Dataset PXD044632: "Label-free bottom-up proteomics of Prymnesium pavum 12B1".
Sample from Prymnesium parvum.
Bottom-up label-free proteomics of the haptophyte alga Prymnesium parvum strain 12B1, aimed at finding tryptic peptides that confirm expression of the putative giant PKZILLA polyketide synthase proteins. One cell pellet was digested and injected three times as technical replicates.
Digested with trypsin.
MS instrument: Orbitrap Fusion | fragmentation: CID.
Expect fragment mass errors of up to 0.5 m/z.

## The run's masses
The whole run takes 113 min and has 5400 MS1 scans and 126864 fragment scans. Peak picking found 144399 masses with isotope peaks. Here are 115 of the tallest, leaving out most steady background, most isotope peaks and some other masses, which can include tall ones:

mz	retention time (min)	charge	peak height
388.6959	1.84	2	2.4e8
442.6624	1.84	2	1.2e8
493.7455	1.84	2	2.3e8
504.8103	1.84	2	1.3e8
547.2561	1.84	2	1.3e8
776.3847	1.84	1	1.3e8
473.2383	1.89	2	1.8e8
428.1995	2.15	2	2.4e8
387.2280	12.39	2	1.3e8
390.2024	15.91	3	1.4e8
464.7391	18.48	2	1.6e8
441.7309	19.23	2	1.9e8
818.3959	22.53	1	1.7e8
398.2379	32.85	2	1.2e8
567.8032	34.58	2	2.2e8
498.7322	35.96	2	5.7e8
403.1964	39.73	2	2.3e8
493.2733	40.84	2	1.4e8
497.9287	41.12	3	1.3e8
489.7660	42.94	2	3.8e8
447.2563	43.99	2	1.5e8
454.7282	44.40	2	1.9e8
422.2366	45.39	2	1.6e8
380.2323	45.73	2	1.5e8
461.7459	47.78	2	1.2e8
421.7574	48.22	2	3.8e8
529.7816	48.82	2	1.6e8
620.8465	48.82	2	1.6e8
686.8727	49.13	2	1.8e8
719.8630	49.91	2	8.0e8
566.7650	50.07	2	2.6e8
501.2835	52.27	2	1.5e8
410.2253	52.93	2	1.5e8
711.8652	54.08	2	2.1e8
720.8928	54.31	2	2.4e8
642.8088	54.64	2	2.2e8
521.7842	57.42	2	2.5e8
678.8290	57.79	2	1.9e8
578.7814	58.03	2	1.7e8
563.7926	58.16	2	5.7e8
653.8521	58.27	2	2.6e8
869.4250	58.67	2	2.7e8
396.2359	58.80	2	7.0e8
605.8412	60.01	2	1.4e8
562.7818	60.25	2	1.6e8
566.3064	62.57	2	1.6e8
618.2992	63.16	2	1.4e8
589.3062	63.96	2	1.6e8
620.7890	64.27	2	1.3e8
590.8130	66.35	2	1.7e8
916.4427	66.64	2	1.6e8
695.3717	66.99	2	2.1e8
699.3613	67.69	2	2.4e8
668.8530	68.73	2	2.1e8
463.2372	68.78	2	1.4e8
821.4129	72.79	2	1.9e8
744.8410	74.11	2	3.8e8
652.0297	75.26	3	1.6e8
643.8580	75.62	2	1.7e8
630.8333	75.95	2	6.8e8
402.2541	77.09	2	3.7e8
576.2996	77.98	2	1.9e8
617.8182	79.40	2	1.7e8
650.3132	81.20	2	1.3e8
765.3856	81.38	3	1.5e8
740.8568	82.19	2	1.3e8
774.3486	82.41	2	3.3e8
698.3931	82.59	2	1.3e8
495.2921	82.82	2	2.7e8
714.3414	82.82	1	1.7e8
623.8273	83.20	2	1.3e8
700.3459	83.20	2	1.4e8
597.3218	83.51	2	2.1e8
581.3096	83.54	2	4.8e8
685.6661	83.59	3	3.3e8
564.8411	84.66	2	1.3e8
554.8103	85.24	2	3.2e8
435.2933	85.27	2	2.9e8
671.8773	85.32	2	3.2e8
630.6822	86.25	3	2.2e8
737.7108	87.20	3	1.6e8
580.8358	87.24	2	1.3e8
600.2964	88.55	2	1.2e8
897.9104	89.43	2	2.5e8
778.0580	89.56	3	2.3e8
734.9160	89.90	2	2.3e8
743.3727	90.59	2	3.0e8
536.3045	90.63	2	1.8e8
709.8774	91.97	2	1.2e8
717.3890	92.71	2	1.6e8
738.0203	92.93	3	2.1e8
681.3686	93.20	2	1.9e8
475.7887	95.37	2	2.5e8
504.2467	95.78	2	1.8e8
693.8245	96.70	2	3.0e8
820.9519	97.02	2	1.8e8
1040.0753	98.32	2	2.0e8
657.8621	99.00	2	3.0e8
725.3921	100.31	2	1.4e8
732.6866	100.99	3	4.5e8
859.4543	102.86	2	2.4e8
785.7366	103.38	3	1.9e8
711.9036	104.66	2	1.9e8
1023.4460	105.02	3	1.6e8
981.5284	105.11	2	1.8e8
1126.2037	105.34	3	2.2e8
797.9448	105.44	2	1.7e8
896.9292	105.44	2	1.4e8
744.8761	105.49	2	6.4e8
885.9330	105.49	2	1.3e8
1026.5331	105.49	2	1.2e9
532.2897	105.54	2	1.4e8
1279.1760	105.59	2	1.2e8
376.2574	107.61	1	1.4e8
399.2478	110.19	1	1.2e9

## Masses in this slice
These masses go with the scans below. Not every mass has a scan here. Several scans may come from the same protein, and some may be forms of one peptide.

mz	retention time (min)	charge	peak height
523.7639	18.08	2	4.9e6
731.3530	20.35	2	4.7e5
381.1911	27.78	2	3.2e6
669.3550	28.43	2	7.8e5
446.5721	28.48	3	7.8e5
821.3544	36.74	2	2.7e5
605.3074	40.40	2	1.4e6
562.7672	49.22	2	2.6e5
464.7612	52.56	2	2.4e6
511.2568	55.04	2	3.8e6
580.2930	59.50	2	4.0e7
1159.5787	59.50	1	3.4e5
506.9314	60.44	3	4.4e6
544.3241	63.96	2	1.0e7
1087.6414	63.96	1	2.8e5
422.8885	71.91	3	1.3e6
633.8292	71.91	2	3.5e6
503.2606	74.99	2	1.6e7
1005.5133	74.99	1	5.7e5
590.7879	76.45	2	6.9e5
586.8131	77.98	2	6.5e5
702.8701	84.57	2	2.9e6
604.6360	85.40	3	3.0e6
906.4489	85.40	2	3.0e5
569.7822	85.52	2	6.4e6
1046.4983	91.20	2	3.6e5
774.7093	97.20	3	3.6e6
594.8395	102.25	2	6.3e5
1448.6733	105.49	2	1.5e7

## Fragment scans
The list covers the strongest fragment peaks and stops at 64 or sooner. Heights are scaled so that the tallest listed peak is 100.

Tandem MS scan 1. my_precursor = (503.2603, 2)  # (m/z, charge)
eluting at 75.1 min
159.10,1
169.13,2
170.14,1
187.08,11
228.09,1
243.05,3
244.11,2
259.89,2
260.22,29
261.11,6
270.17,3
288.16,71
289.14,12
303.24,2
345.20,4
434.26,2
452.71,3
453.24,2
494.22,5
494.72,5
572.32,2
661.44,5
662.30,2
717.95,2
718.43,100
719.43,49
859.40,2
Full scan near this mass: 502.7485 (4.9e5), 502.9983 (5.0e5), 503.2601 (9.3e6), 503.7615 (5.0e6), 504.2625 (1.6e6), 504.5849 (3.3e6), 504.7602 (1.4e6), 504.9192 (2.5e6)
Peptide: TWGGGIMGVK 0.99
Protein: 60S ribosomal protein L7a (AB1Y20_004130, A0AB34J8A0)
Assigned peaks:
159.10 Imm-W
260.22 a2
270.17 b2-H2O
288.16 b2
303.24 y3
345.20 b3
434.26 y4
452.71 y9^2+
494.22 precursor-H2O^2+
572.32 b6
661.44 y7
662.30 y7 M+1
718.43 y8
719.43 y8 M+1
859.40 b9

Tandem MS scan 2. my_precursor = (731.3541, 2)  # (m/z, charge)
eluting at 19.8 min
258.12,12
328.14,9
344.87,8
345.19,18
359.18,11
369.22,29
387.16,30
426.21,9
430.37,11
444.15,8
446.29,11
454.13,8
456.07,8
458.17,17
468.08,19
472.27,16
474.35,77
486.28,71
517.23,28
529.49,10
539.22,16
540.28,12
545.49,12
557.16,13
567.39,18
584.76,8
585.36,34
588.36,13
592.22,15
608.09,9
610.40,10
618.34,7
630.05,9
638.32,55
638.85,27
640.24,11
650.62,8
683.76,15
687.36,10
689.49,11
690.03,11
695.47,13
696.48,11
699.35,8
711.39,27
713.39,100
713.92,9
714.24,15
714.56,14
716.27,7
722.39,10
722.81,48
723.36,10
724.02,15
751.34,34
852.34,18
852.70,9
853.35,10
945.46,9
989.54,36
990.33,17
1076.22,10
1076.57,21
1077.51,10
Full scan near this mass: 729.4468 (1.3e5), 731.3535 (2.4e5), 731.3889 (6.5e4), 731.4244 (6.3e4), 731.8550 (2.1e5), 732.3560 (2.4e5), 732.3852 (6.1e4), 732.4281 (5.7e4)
Peptide: SVAQSHTYAASSPR 0.99
Protein: Ornithine aminotransferase (AB1Y20_020943, A0AB34JKV2)
Assigned peaks:
258.12 b3
359.18 y3
369.22 b4-NH3
446.29 y4
486.28 y9-H2O^2+
517.23 y5
588.36 y6
592.22 b6-H2O
610.40 b6
638.32 y12^2+
711.39 b7
722.39 precursor-H2O^2+
751.34 y7
852.34 y8
945.46 b9
989.54 y9
1076.57 y10
1077.51 y10 M+1

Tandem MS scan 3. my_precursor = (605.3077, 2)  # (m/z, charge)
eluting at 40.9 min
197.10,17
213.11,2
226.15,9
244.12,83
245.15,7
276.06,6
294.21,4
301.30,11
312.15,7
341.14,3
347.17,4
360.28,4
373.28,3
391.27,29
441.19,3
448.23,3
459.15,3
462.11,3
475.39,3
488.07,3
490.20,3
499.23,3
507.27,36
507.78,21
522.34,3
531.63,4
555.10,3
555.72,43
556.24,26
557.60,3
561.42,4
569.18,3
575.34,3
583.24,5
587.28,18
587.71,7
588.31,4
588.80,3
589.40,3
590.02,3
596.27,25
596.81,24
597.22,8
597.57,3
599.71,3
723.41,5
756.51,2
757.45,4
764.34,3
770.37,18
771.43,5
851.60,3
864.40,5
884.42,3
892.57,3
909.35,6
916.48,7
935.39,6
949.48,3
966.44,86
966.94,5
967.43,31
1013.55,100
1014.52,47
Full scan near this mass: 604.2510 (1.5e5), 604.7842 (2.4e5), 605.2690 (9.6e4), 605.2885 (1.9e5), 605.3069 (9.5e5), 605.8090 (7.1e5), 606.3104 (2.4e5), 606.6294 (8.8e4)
Peptide: VPPPAPYEDPK 0.99
Protein: 60S ribosomal protein L7a (AB1Y20_004130, A0AB34J8A0)
Assigned peaks:
197.10 b2
226.15 y2-H2O
244.12 y2
294.21 b3
341.14 y3-H2O
373.28 b4-H2O
391.27 b4
507.27 y9^2+
555.72 y10^2+
596.27 precursor-H2O^2+
916.48 y8
966.44 b9
1013.55 y9
1014.52 y9 M+1

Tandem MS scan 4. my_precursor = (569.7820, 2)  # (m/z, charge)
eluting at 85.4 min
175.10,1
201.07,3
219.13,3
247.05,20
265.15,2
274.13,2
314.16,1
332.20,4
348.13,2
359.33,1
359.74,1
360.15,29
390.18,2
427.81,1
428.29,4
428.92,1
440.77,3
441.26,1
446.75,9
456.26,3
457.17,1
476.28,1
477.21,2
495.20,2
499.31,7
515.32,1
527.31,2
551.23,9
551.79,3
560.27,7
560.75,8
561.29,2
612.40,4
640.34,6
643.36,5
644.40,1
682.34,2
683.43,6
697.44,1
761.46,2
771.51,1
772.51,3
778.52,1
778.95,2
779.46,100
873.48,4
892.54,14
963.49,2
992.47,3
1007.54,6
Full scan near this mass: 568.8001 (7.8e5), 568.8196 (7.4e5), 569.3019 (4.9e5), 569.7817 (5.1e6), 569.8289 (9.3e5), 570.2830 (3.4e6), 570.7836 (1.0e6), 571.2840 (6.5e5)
Peptide: MDIPYC[+57.0215]IVK 0.99
Protein: 60S ribosomal protein L7a (AB1Y20_004130, A0AB34J8A0)
Assigned peaks:
219.13 a2
247.05 b2
332.20 a3
360.15 b3
446.75 y7^2+
560.75 precursor-H2O^2+
682.34 y5
779.46 y6
892.54 y7
992.47 b8
1007.54 y8

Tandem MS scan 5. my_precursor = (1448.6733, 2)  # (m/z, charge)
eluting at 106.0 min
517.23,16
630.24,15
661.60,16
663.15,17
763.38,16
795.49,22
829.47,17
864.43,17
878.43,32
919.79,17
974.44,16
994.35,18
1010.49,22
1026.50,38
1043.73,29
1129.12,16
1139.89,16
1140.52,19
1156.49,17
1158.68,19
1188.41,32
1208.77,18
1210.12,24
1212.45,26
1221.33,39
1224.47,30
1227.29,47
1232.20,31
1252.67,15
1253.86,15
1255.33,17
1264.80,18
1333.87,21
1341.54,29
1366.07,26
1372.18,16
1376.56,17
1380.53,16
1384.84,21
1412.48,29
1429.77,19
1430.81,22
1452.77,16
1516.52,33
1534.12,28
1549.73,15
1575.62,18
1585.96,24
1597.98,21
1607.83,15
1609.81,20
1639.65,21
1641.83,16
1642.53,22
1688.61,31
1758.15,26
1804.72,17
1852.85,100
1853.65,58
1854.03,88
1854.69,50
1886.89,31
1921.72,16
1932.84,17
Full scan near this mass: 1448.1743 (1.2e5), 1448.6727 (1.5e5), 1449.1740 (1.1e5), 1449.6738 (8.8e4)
Peptide: not identified

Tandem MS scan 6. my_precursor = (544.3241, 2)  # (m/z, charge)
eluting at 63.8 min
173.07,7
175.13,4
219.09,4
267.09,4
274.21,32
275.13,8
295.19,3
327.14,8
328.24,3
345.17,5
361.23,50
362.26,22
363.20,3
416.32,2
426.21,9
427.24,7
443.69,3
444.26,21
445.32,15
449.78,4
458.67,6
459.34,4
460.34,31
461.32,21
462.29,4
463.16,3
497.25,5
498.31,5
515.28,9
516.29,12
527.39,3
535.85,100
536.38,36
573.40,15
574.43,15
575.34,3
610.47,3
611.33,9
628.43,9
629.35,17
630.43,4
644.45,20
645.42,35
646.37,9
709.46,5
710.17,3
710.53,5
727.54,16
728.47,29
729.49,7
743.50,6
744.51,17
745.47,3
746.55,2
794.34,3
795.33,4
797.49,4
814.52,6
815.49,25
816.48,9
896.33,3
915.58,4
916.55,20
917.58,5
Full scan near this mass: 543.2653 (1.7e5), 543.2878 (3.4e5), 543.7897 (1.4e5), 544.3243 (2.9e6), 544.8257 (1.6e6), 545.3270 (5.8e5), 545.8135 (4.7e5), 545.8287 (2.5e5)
Peptide: TATAVALVSVR 0.99
Protein: 60S ribosomal protein L7a (AB1Y20_004130, A0AB34J8A0)
Assigned peaks:
173.07 b2
175.13 y1
274.21 y2 or b3
327.14 b4-H2O
345.17 b4
361.23 y3
416.32 a5
426.21 b5-H2O
444.26 b5
460.34 y4
497.25 b6-H2O
515.28 b6
573.40 y5
610.47 b7-H2O
628.43 b7
644.45 y6
709.46 b8-H2O
727.54 b8
743.50 y7
915.58 y9

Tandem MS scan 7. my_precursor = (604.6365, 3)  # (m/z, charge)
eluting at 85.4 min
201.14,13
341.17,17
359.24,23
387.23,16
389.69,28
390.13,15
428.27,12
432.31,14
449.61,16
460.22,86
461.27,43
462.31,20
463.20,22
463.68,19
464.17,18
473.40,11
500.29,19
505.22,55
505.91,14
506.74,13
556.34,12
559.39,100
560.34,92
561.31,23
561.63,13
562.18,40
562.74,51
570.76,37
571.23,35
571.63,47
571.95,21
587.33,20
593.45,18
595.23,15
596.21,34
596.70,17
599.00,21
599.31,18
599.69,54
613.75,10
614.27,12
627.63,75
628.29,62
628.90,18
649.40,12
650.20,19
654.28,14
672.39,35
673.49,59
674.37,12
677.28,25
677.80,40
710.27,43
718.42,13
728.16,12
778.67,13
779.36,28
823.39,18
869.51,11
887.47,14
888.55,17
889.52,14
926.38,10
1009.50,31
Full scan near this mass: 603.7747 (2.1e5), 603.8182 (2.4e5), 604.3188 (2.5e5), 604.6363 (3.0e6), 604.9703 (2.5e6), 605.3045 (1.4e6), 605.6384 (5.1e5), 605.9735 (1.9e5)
Peptide: [-17.0265]-QEDRHEFSQLVTAIR 0.99
Protein: 60S ribosomal protein L7a (AB1Y20_004130, A0AB34J8A0)
Assigned peaks:
341.17 y3-H2O
359.24 y3
389.69 b6^2+
460.22 y4
463.20 b7^2+
559.39 y5
570.76 b9^2+
599.00 precursor-H2O^3+
627.63 b10^2+
649.40 b5
672.39 y6
677.28 b11^2+
718.42 b12-H2O^2+
887.47 y8

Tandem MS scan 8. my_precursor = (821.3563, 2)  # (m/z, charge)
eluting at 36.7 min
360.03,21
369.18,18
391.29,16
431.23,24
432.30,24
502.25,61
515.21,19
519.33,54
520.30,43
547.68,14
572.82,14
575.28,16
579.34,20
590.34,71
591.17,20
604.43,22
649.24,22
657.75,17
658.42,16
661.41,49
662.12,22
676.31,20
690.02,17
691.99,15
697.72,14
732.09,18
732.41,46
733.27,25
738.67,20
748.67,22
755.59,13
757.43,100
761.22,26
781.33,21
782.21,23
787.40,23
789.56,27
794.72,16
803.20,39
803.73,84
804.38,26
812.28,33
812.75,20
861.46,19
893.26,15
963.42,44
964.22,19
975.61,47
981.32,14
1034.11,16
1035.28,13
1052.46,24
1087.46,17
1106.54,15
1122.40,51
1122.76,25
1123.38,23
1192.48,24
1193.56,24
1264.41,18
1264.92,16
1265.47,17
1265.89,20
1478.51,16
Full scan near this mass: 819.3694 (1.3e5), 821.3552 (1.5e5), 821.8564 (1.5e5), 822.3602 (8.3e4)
Peptide: ETM[+15.9949]AAM[+15.9949]DQAAASDAVK 0.99
Protein: 3-hydroxyisobutyryl-CoA hydrolase (AB1Y20_010659, A0AB34ITF9)
Assigned peaks:
431.23 b4-H2O
432.30 y4
502.25 b5-H2O
519.33 y5
590.34 y6
591.17 y6 M+1
649.24 b6-H2O
661.41 y7
732.41 y8
733.27 y8 M+1
782.21 b7
812.28 precursor-H2O^2+
893.26 b8-NH3
963.42 b9-H2O
975.61 y10
981.32 b9
1052.46 b10
1106.54 b11-NH3
1122.40 y11
1192.48 b12-H2O
1193.56 y12

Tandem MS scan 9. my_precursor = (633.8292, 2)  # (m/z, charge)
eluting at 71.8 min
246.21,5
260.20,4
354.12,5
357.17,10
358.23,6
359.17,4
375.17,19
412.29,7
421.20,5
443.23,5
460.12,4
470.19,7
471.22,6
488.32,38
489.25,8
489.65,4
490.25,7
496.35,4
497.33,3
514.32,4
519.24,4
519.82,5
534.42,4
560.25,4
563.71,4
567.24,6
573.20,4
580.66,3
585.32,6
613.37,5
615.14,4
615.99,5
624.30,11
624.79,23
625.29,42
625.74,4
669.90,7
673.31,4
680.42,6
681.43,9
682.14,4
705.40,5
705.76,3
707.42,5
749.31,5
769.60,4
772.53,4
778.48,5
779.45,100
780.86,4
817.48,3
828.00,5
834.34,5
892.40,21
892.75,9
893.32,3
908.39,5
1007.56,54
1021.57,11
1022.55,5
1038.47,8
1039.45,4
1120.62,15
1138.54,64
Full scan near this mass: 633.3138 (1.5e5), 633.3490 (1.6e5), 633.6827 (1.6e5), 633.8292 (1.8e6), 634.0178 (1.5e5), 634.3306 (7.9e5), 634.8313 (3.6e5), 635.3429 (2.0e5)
Against scan 4, the neutral mass is about 128.09 Da heavier. Shared peaks include scan 4's y6, y7 and y8. Moved by the same mass: that scan's b2 to 375.17 (b3 here), b3 to 488.32 (b4 here), b8 to 1120.62 (b9 here).
Peptide: KMDIPYC[+57.0215]IVK 0.99
Protein: 60S ribosomal protein L7a (AB1Y20_004130, A0AB34J8A0)
Assigned peaks:
246.21 y2
260.20 b2
357.17 b3-H2O
375.17 b3
470.19 b4-H2O
488.32 b4
489.25 b4 M+1
519.24 y4
567.24 b5-H2O
585.32 b5
625.29 precursor-H2O^2+
779.45 y6
892.40 y7
908.39 b7
1007.56 y8
1021.57 b8
1022.55 b8 M+1
1120.62 b9
1138.54 y9

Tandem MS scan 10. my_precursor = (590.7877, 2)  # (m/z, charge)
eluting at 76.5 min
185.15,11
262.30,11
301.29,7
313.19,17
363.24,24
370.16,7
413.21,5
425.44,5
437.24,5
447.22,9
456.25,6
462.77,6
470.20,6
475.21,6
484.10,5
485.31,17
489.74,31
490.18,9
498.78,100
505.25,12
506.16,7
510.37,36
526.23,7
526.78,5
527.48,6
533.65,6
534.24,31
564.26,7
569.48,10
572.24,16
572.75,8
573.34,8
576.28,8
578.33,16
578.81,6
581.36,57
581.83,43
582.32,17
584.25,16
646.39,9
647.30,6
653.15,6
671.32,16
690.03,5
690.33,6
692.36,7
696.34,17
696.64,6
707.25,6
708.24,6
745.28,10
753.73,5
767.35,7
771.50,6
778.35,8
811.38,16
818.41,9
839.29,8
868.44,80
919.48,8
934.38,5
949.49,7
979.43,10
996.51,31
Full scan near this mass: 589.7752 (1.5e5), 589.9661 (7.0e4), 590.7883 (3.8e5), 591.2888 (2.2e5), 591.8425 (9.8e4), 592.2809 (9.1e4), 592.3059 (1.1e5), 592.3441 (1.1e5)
Peptide: LAQGDWFTSR 0.99
Protein: Phosphatase PP2A regulatory subunit A/Splicing factor 3B subunit 1-like HEAT repeat domain-containing protein (AB1Y20_015102, A0AB34K1J9)
Assigned peaks:
185.15 b2
262.30 y2
313.19 b3
363.24 y3
370.16 b4
485.31 b5
489.74 y8-H2O^2+
498.78 y8^2+
510.37 y4
534.24 y9^2+
581.36 precursor-H2O^2+
671.32 b6
696.34 y5
811.38 y6
818.41 b7
868.44 y7
919.48 b8
979.43 y8-NH3
996.51 y8

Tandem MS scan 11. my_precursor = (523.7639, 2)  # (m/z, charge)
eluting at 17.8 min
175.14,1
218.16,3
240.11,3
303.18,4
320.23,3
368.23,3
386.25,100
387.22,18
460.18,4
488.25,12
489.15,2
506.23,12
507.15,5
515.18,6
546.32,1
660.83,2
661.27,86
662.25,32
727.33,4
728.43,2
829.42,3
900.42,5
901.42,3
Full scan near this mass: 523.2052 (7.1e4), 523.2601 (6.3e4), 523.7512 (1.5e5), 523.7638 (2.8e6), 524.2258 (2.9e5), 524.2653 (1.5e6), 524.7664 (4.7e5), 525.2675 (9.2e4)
Peptide: YRPEDPAAK 0.85
Protein: 60S ribosomal protein L7a (AB1Y20_004130, A0AB34J8A0)
Assigned peaks:
218.16 y2
303.18 b2-NH3
320.23 b2
368.23 y4-H2O
386.25 y4
387.22 y4 M+1
546.32 b4
661.27 b5
662.25 b5 M+1
727.33 y7
829.42 b7
900.42 b8
901.42 b8 M+1

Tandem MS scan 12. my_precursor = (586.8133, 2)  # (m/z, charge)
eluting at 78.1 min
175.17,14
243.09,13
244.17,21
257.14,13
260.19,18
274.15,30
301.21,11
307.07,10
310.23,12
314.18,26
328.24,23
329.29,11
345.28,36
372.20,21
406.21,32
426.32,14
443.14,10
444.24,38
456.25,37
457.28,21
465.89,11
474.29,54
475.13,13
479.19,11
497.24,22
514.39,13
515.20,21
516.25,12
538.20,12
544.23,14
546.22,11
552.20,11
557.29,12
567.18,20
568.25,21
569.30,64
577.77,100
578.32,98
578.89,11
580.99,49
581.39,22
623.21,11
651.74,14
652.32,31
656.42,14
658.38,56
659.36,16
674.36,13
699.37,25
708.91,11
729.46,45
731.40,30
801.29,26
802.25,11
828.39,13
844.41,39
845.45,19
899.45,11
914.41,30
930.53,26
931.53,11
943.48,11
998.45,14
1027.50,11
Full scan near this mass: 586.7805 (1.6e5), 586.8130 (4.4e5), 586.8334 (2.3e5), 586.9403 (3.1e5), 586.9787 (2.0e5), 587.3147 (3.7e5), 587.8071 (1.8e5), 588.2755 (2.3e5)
Peptide: AGSLDAAIEAVR 0.99
Protein: NAD(P)-binding protein (AB1Y20_022893, A0AB34JF17)
Assigned peaks:
175.17 y1
257.14 y2-NH3
274.15 y2
301.21 a4
328.24 y3-NH3
345.28 y3
444.24 b5
456.25 y4-H2O
474.29 y4
475.13 y4 M+1
497.24 b6-H2O
515.20 b6
568.25 b7-H2O
577.77 precursor-H2O^2+
658.38 y6
659.36 y6 M+1
699.37 b8
729.46 y7
828.39 b9
844.41 y8
845.45 y8 M+1
899.45 b10
998.45 b11

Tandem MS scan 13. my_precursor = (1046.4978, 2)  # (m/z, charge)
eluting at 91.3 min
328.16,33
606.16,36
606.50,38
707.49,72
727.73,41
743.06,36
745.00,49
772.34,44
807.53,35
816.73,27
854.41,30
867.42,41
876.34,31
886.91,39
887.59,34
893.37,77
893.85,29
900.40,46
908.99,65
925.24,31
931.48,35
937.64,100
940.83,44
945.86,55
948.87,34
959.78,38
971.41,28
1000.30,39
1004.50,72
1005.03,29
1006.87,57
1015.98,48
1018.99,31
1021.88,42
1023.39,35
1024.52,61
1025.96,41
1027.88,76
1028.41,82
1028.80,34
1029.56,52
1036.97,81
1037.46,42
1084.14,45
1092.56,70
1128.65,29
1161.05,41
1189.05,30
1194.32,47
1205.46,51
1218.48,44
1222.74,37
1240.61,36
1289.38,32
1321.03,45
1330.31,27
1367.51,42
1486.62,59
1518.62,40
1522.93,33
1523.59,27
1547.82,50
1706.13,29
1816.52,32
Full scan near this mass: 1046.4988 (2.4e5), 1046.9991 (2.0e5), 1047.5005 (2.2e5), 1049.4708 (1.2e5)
Peptide: WAEASGGLDLAQGETPAFSGK 0.90
Protein: NAD(P)-binding protein (AB1Y20_022893, A0AB34JF17)
Assigned peaks:
606.50 y6
707.49 y7
772.34 b8
887.59 b9
893.37 y9
1000.30 b10
1037.46 precursor-H2O^2+
1092.56 y11
1205.46 y12
1486.62 b15
1547.82 y16
1706.13 y18

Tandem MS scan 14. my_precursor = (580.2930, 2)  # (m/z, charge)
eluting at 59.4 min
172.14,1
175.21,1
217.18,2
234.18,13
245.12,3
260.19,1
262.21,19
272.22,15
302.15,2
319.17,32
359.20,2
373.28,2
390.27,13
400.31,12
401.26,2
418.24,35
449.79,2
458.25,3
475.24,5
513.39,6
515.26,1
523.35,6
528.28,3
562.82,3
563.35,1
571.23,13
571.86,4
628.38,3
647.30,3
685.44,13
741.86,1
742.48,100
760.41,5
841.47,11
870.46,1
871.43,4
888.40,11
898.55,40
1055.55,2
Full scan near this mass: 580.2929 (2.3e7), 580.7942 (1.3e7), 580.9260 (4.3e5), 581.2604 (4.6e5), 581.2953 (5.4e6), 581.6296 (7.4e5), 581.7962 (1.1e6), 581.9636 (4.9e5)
Peptide: NFGVGGDIQPR 0.99
Protein: 60S ribosomal protein L7a (AB1Y20_004130, A0AB34J8A0)
Assigned peaks:
175.21 y1
234.18 a2
245.12 b2-NH3
262.21 b2
272.22 y2
302.15 b3-NH3
319.17 b3
390.27 a4
400.31 y3
418.24 b4
449.79 y9^2+
458.25 b5-NH3
475.24 b5
513.39 y4
515.26 b6-NH3
523.35 y10^2+
571.23 precursor-H2O^2+
628.38 y5
647.30 b7
685.44 y6
742.48 y7
760.41 b8
841.47 y8
870.46 b9-H2O
871.43 b9-NH3
888.40 b9
898.55 y9

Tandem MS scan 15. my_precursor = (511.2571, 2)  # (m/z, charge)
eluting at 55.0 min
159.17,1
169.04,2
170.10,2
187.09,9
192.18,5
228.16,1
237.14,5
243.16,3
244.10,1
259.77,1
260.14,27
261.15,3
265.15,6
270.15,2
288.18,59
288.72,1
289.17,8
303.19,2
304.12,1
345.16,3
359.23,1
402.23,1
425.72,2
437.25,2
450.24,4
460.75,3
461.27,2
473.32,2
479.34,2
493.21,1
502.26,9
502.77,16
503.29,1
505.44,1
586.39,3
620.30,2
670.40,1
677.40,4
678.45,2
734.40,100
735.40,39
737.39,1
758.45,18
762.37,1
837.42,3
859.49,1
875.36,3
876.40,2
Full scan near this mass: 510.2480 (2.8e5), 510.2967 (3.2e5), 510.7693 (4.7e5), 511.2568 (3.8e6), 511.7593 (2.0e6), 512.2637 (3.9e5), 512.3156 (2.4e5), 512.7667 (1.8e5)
Relative to scan 1, the neutral mass is about 15.99 Da heavier. Recurring here: that scan's b2 and b3. Shifted by that mass, divided by the ion's charge: that scan's b9 to 875.36, y4 to 450.24, y7 to 677.40, y8 to 734.40, y9^2+ to 460.75.
Peptide: TWGGGIM[+15.9949]GVK 0.99
Protein: 60S ribosomal protein L7a (AB1Y20_004130, A0AB34J8A0)
Assigned peaks:
260.14 a2
288.18 b2
345.16 b3
450.24 y4
460.75 y9^2+
502.26 precursor-H2O^2+
677.40 y7
678.45 y7 M+1
734.40 y8
735.40 y8 M+1
758.45 b8-H2O
875.36 b9
876.40 b9 M+1

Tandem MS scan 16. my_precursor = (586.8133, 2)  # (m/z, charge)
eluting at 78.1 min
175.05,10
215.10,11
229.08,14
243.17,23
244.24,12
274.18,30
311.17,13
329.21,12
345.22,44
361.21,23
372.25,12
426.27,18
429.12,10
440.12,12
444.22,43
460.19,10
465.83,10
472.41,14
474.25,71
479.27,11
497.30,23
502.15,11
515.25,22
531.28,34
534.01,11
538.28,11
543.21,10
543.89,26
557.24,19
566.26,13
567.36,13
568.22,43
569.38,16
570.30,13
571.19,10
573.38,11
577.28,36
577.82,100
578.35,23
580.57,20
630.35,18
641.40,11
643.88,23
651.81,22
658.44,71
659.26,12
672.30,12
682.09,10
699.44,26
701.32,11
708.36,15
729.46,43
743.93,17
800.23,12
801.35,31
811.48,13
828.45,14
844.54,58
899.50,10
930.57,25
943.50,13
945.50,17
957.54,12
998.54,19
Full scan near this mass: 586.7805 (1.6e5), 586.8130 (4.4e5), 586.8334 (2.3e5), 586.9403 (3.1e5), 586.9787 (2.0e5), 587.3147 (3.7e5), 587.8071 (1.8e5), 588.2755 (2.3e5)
The same precursor as scan 12 and at about the same time. The peaks in common include scan 12's b11, y1, y2, y3, y4, y6, y7 and y8.
Peptide: AGSLDAAIEAVR 0.99
Protein: NAD(P)-binding protein (AB1Y20_022893, A0AB34JF17)
Assigned peaks:
175.05 y1
274.18 y2
311.17 b4-H2O
329.21 b4
345.22 y3
426.27 b5-H2O
444.22 b5
474.25 y4
479.27 y9^2+
497.30 b6-H2O
515.25 b6
568.22 b7-H2O
577.82 precursor-H2O^2+
641.40 y6-NH3
658.44 y6
659.26 y6 M+1
699.44 b8
729.46 y7
828.45 b9
844.54 y8
899.50 b10
957.54 y9
998.54 b11

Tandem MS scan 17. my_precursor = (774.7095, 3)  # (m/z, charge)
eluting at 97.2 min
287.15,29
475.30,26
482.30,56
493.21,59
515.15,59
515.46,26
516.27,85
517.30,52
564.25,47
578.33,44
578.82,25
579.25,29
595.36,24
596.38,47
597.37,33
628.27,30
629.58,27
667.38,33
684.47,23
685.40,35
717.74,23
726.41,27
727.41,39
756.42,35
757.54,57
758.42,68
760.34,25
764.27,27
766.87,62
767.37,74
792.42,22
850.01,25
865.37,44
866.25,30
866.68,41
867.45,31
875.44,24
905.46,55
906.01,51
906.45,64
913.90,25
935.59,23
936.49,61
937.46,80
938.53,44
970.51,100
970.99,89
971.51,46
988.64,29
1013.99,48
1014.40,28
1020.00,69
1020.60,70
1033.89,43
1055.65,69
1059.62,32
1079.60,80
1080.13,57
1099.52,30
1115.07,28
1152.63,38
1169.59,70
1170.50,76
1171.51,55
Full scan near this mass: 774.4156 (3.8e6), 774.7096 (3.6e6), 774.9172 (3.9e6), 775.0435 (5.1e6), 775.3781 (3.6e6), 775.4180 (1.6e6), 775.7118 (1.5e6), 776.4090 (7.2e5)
Peptide: no peptide assigned

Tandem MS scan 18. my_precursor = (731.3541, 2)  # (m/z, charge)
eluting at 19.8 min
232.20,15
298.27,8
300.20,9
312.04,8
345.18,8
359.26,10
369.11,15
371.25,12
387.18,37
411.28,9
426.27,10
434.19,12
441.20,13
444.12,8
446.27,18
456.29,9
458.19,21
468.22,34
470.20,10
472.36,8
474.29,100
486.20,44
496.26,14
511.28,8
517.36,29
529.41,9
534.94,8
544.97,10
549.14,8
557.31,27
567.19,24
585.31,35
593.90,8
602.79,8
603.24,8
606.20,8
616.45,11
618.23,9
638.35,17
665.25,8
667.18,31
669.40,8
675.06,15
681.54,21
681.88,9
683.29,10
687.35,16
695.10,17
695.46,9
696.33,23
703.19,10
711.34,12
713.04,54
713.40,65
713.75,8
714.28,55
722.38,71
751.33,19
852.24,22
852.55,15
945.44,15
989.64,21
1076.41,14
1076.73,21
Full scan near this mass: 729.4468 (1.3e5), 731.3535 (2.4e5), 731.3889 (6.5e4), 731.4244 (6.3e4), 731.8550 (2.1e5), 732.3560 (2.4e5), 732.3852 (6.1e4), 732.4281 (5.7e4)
The same precursor as scan 2 and at about the same time. Shared peaks include that scan's y3, y4, y5, y7, y8, y9, y10 and y12^2+.
Peptide: SVAQSHTYAASSPR 0.99
Protein: Ornithine aminotransferase (AB1Y20_020943, A0AB34JKV2)
Assigned peaks:
359.26 y3
369.11 b4-NH3
446.27 y4
456.29 b5-NH3
517.36 y5
638.35 y12^2+
711.34 b7
722.38 precursor-H2O^2+
751.33 y7
852.55 y8
945.44 b9
989.64 y9
1076.73 y10

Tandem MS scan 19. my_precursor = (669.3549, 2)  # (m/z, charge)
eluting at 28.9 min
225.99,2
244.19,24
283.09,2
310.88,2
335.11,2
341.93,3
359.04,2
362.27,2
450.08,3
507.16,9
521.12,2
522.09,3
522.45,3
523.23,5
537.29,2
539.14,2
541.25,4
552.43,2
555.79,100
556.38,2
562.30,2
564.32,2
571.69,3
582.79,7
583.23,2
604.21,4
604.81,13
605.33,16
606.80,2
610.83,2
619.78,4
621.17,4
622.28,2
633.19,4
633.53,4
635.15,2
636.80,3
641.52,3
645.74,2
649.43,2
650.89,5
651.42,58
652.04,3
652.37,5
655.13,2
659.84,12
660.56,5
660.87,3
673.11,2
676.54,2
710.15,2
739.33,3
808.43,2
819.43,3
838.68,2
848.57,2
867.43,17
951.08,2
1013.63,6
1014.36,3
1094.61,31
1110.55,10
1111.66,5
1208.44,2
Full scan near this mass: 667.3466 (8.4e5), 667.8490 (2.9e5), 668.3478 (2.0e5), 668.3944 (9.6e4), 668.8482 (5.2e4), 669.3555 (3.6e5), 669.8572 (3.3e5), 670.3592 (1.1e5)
Against scan 3, the neutral mass is about 128.09 Da heavier. The peaks in common include scan 3's y2, y9, y9^2+ and y10^2+. Shifted by that mass: that scan's b9 to 1094.61 (b10 here).
Peptide: KVPPPAPYEDPK 0.99
Protein: 60S ribosomal protein L7a (AB1Y20_004130, A0AB34J8A0)
Assigned peaks:
244.19 y2
507.16 y9^2+
555.79 y10^2+
605.33 y11^2+
651.42 y5
660.56 precursor-H2O^2+
819.43 y7
1013.63 y9
1094.61 b10
1110.55 y10
1111.66 y10 M+1

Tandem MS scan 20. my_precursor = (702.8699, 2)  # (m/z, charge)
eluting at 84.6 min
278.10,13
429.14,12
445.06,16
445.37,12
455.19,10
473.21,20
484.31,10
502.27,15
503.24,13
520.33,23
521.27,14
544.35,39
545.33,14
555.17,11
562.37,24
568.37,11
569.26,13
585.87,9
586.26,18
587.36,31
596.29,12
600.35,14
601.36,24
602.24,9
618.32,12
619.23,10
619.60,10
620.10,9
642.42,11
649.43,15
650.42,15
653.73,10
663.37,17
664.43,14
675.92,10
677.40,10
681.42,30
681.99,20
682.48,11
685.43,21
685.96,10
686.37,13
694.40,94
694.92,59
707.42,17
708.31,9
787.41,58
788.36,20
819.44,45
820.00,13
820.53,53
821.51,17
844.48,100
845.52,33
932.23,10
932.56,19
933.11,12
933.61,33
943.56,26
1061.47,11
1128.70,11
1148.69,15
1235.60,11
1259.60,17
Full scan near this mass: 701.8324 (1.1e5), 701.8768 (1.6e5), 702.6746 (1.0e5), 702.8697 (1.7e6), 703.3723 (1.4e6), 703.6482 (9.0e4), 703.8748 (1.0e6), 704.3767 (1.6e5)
Peptide: VASSGAILGEELMK 0.99
Protein: Ornithine aminotransferase (AB1Y20_020943, A0AB34JKV2)
Assigned peaks:
278.10 y2
455.19 b6-H2O
473.21 b6
502.27 y4-H2O or y9^2+
520.33 y4
568.37 b7-H2O
586.26 b7
649.43 y5
681.42 b8-H2O
819.44 y7
932.56 y8

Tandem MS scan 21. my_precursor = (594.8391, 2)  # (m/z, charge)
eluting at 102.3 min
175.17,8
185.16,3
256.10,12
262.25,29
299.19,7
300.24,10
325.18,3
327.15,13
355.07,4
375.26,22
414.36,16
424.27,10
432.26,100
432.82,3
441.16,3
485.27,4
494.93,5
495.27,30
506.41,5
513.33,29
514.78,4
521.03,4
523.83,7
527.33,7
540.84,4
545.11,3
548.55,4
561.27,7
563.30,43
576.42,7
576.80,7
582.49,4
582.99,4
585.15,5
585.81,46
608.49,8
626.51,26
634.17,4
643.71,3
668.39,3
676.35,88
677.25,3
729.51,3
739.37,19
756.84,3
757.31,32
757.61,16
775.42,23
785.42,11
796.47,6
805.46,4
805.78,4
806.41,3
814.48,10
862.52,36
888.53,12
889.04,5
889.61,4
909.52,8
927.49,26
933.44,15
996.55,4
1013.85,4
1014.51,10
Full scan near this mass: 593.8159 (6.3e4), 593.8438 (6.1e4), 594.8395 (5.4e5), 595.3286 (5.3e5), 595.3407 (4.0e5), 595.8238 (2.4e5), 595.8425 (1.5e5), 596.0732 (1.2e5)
Peptide: AALASVIMGLSR 0.99
Protein: Phosphatase PP2A regulatory subunit A/Splicing factor 3B subunit 1-like HEAT repeat domain-containing protein (AB1Y20_015102, A0AB34K1J9)
Assigned peaks:
175.17 y1
256.10 b3
262.25 y2
299.19 a4
327.15 b4
375.26 y3
414.36 b5
432.26 y4
485.27 a6
495.27 b6-H2O
513.33 b6
523.83 y10^2+
563.30 y5
585.81 precursor-H2O^2+
608.49 b7-H2O
626.51 b7
676.35 y6
677.25 y6 M+1
739.37 b8-H2O
757.31 b8
775.42 y7
796.47 b9-H2O
814.48 b9
862.52 y8
909.52 b10-H2O
927.49 b10
933.44 y9
996.55 b11-H2O
1014.51 b11

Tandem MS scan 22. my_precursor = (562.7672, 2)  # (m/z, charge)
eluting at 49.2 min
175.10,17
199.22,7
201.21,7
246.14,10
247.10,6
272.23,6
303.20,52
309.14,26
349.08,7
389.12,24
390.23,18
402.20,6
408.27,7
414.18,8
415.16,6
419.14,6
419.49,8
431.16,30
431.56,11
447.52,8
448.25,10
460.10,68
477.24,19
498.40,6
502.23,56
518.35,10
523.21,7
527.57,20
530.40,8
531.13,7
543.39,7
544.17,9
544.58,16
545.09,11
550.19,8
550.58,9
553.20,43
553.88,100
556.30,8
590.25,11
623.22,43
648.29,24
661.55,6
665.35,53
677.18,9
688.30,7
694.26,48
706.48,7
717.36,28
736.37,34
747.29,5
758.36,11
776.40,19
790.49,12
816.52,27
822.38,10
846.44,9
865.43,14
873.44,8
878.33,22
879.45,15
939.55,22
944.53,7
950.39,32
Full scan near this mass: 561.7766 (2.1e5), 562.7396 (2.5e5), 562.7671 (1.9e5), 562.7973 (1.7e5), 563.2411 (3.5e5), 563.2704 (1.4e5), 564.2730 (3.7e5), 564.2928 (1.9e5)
Peptide: NAYDALSGASR 0.95
Protein: PUB domain-containing protein (AB1Y20_010416, A0AB34INK3)
Assigned peaks:
175.10 y1
349.08 b3
390.23 y4
477.24 y5
553.88 precursor-H2O^2+
590.25 y6
648.29 b6
717.36 b7-H2O
758.36 y8-H2O
776.40 y8
846.44 b9-NH3
939.55 y9
950.39 b10

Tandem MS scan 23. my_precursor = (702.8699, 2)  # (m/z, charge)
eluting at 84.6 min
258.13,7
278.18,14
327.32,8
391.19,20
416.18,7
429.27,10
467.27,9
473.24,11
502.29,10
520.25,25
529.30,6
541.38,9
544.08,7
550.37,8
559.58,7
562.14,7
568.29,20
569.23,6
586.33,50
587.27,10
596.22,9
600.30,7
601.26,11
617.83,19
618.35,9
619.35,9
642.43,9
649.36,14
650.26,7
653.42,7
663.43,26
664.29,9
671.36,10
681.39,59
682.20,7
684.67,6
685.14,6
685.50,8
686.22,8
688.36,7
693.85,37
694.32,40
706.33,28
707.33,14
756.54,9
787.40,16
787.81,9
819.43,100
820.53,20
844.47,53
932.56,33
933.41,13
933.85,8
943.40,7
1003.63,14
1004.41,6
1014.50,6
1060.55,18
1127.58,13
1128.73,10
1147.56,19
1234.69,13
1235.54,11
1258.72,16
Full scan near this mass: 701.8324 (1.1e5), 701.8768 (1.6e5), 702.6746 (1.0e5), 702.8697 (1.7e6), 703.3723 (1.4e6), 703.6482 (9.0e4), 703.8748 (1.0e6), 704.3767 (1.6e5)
The same precursor as scan 20 and at about the same time. Recurring here: scan 20's b6, b7, y2, y4, y5, y7 and y8.
Peptide: VASSGAILGEELMK 0.99
Protein: Ornithine aminotransferase (AB1Y20_020943, A0AB34JKV2)
Assigned peaks:
258.13 b3
278.18 y2
327.32 b4-H2O
391.19 y3
473.24 b6
502.29 y4-H2O or y9^2+
520.25 y4
568.29 b7-H2O
569.23 b7-H2O M+1
586.33 b7
587.27 b7 M+1
617.83 y12^2+
649.36 y5
650.26 y5 M+1
653.42 y13^2+
681.39 b8-H2O
682.20 b8-H2O M+1
688.36 y6-H2O
694.32 precursor-H2O^2+
706.33 y6
707.33 y6 M+1
756.54 b9
819.43 y7
820.53 y7 M+1
932.56 y8
933.41 y8 M+1
1003.63 y9
1014.50 b11
1060.55 y10
1127.58 b12
1128.73 b12 M+1
1147.56 y11
1234.69 y12
1235.54 y12 M+1
1258.72 b13

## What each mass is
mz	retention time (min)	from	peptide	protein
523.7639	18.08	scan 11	YRPEDPAAK	60S ribosomal protein L7a (A0AB34J8A0)
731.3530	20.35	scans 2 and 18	SVAQSHTYAASSPR	Ornithine aminotransferase (A0AB34JKV2)
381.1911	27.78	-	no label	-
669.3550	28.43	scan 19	KVPPPAPYEDPK	60S ribosomal protein L7a (A0AB34J8A0)
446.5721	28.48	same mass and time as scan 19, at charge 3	KVPPPAPYEDPK	60S ribosomal protein L7a (A0AB34J8A0)
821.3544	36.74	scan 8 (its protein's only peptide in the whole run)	ETM[+15.9949]AAM[+15.9949]DQAAASDAVK	3-hydroxyisobutyryl-CoA hydrolase (A0AB34ITF9) (rests on one peptide)
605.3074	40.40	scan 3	VPPPAPYEDPK	60S ribosomal protein L7a (A0AB34J8A0)
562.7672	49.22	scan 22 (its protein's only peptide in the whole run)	NAYDALSGASR	PUB domain-containing protein (A0AB34INK3) (rests on one peptide)
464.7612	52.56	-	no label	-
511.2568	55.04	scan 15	TWGGGIM[+15.9949]GVK	60S ribosomal protein L7a (A0AB34J8A0)
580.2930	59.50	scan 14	NFGVGGDIQPR	60S ribosomal protein L7a (A0AB34J8A0)
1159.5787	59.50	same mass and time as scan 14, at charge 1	NFGVGGDIQPR	60S ribosomal protein L7a (A0AB34J8A0)
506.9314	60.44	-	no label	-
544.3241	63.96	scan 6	TATAVALVSVR	60S ribosomal protein L7a (A0AB34J8A0)
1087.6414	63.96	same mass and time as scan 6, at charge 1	TATAVALVSVR	60S ribosomal protein L7a (A0AB34J8A0)
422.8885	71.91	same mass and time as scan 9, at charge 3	KMDIPYC[+57.0215]IVK	60S ribosomal protein L7a (A0AB34J8A0)
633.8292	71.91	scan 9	KMDIPYC[+57.0215]IVK	60S ribosomal protein L7a (A0AB34J8A0)
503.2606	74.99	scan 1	TWGGGIMGVK	60S ribosomal protein L7a (A0AB34J8A0)
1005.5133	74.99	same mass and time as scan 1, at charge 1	TWGGGIMGVK	60S ribosomal protein L7a (A0AB34J8A0)
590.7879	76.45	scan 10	LAQGDWFTSR	Phosphatase PP2A regulatory subunit A/Splicing factor 3B subunit 1-like HEAT repeat domain-containing protein (A0AB34K1J9)
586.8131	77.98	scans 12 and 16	AGSLDAAIEAVR	NAD(P)-binding protein (A0AB34JF17)
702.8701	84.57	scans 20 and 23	VASSGAILGEELMK	Ornithine aminotransferase (A0AB34JKV2)
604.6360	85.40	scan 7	[-17.0265]-QEDRHEFSQLVTAIR	60S ribosomal protein L7a (A0AB34J8A0)
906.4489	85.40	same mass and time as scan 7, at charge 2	[-17.0265]-QEDRHEFSQLVTAIR	60S ribosomal protein L7a (A0AB34J8A0)
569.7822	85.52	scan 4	MDIPYC[+57.0215]IVK	60S ribosomal protein L7a (A0AB34J8A0)
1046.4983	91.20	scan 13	WAEASGGLDLAQGETPAFSGK	NAD(P)-binding protein (A0AB34JF17)
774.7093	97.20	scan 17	no label	-
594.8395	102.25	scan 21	AALASVIMGLSR	Phosphatase PP2A regulatory subunit A/Splicing factor 3B subunit 1-like HEAT repeat domain-containing protein (A0AB34K1J9)
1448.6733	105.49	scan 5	no label	-

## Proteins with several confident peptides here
- Scans 1, 3, 4, 6, 7, 9, 11, 14, 15 and 19: 9 peptides of 60S ribosomal protein L7a (AB1Y20_004130, A0AB34J8A0). These scans cover residues 11-22, 41-51, 105-113, 180-189, 202-227 and 240-249 of its 271 residues.
- Scans 2, 18, 20 and 23: 2 peptides of Ornithine aminotransferase (AB1Y20_020943, A0AB34JKV2). These scans cover residues 357-370 and 389-402 of its 492 residues.
- Scans 10 and 21: 2 peptides of Phosphatase PP2A regulatory subunit A/Splicing factor 3B subunit 1-like HEAT repeat domain-containing protein (AB1Y20_015102, A0AB34K1J9). These scans cover residues 132-141 and 340-351 of its 584 residues.
- Scans 12, 13 and 16: 2 peptides of NAD(P)-binding protein (AB1Y20_022893, A0AB34JF17). These scans cover residues 85-96 and 233-253 of its 351 residues.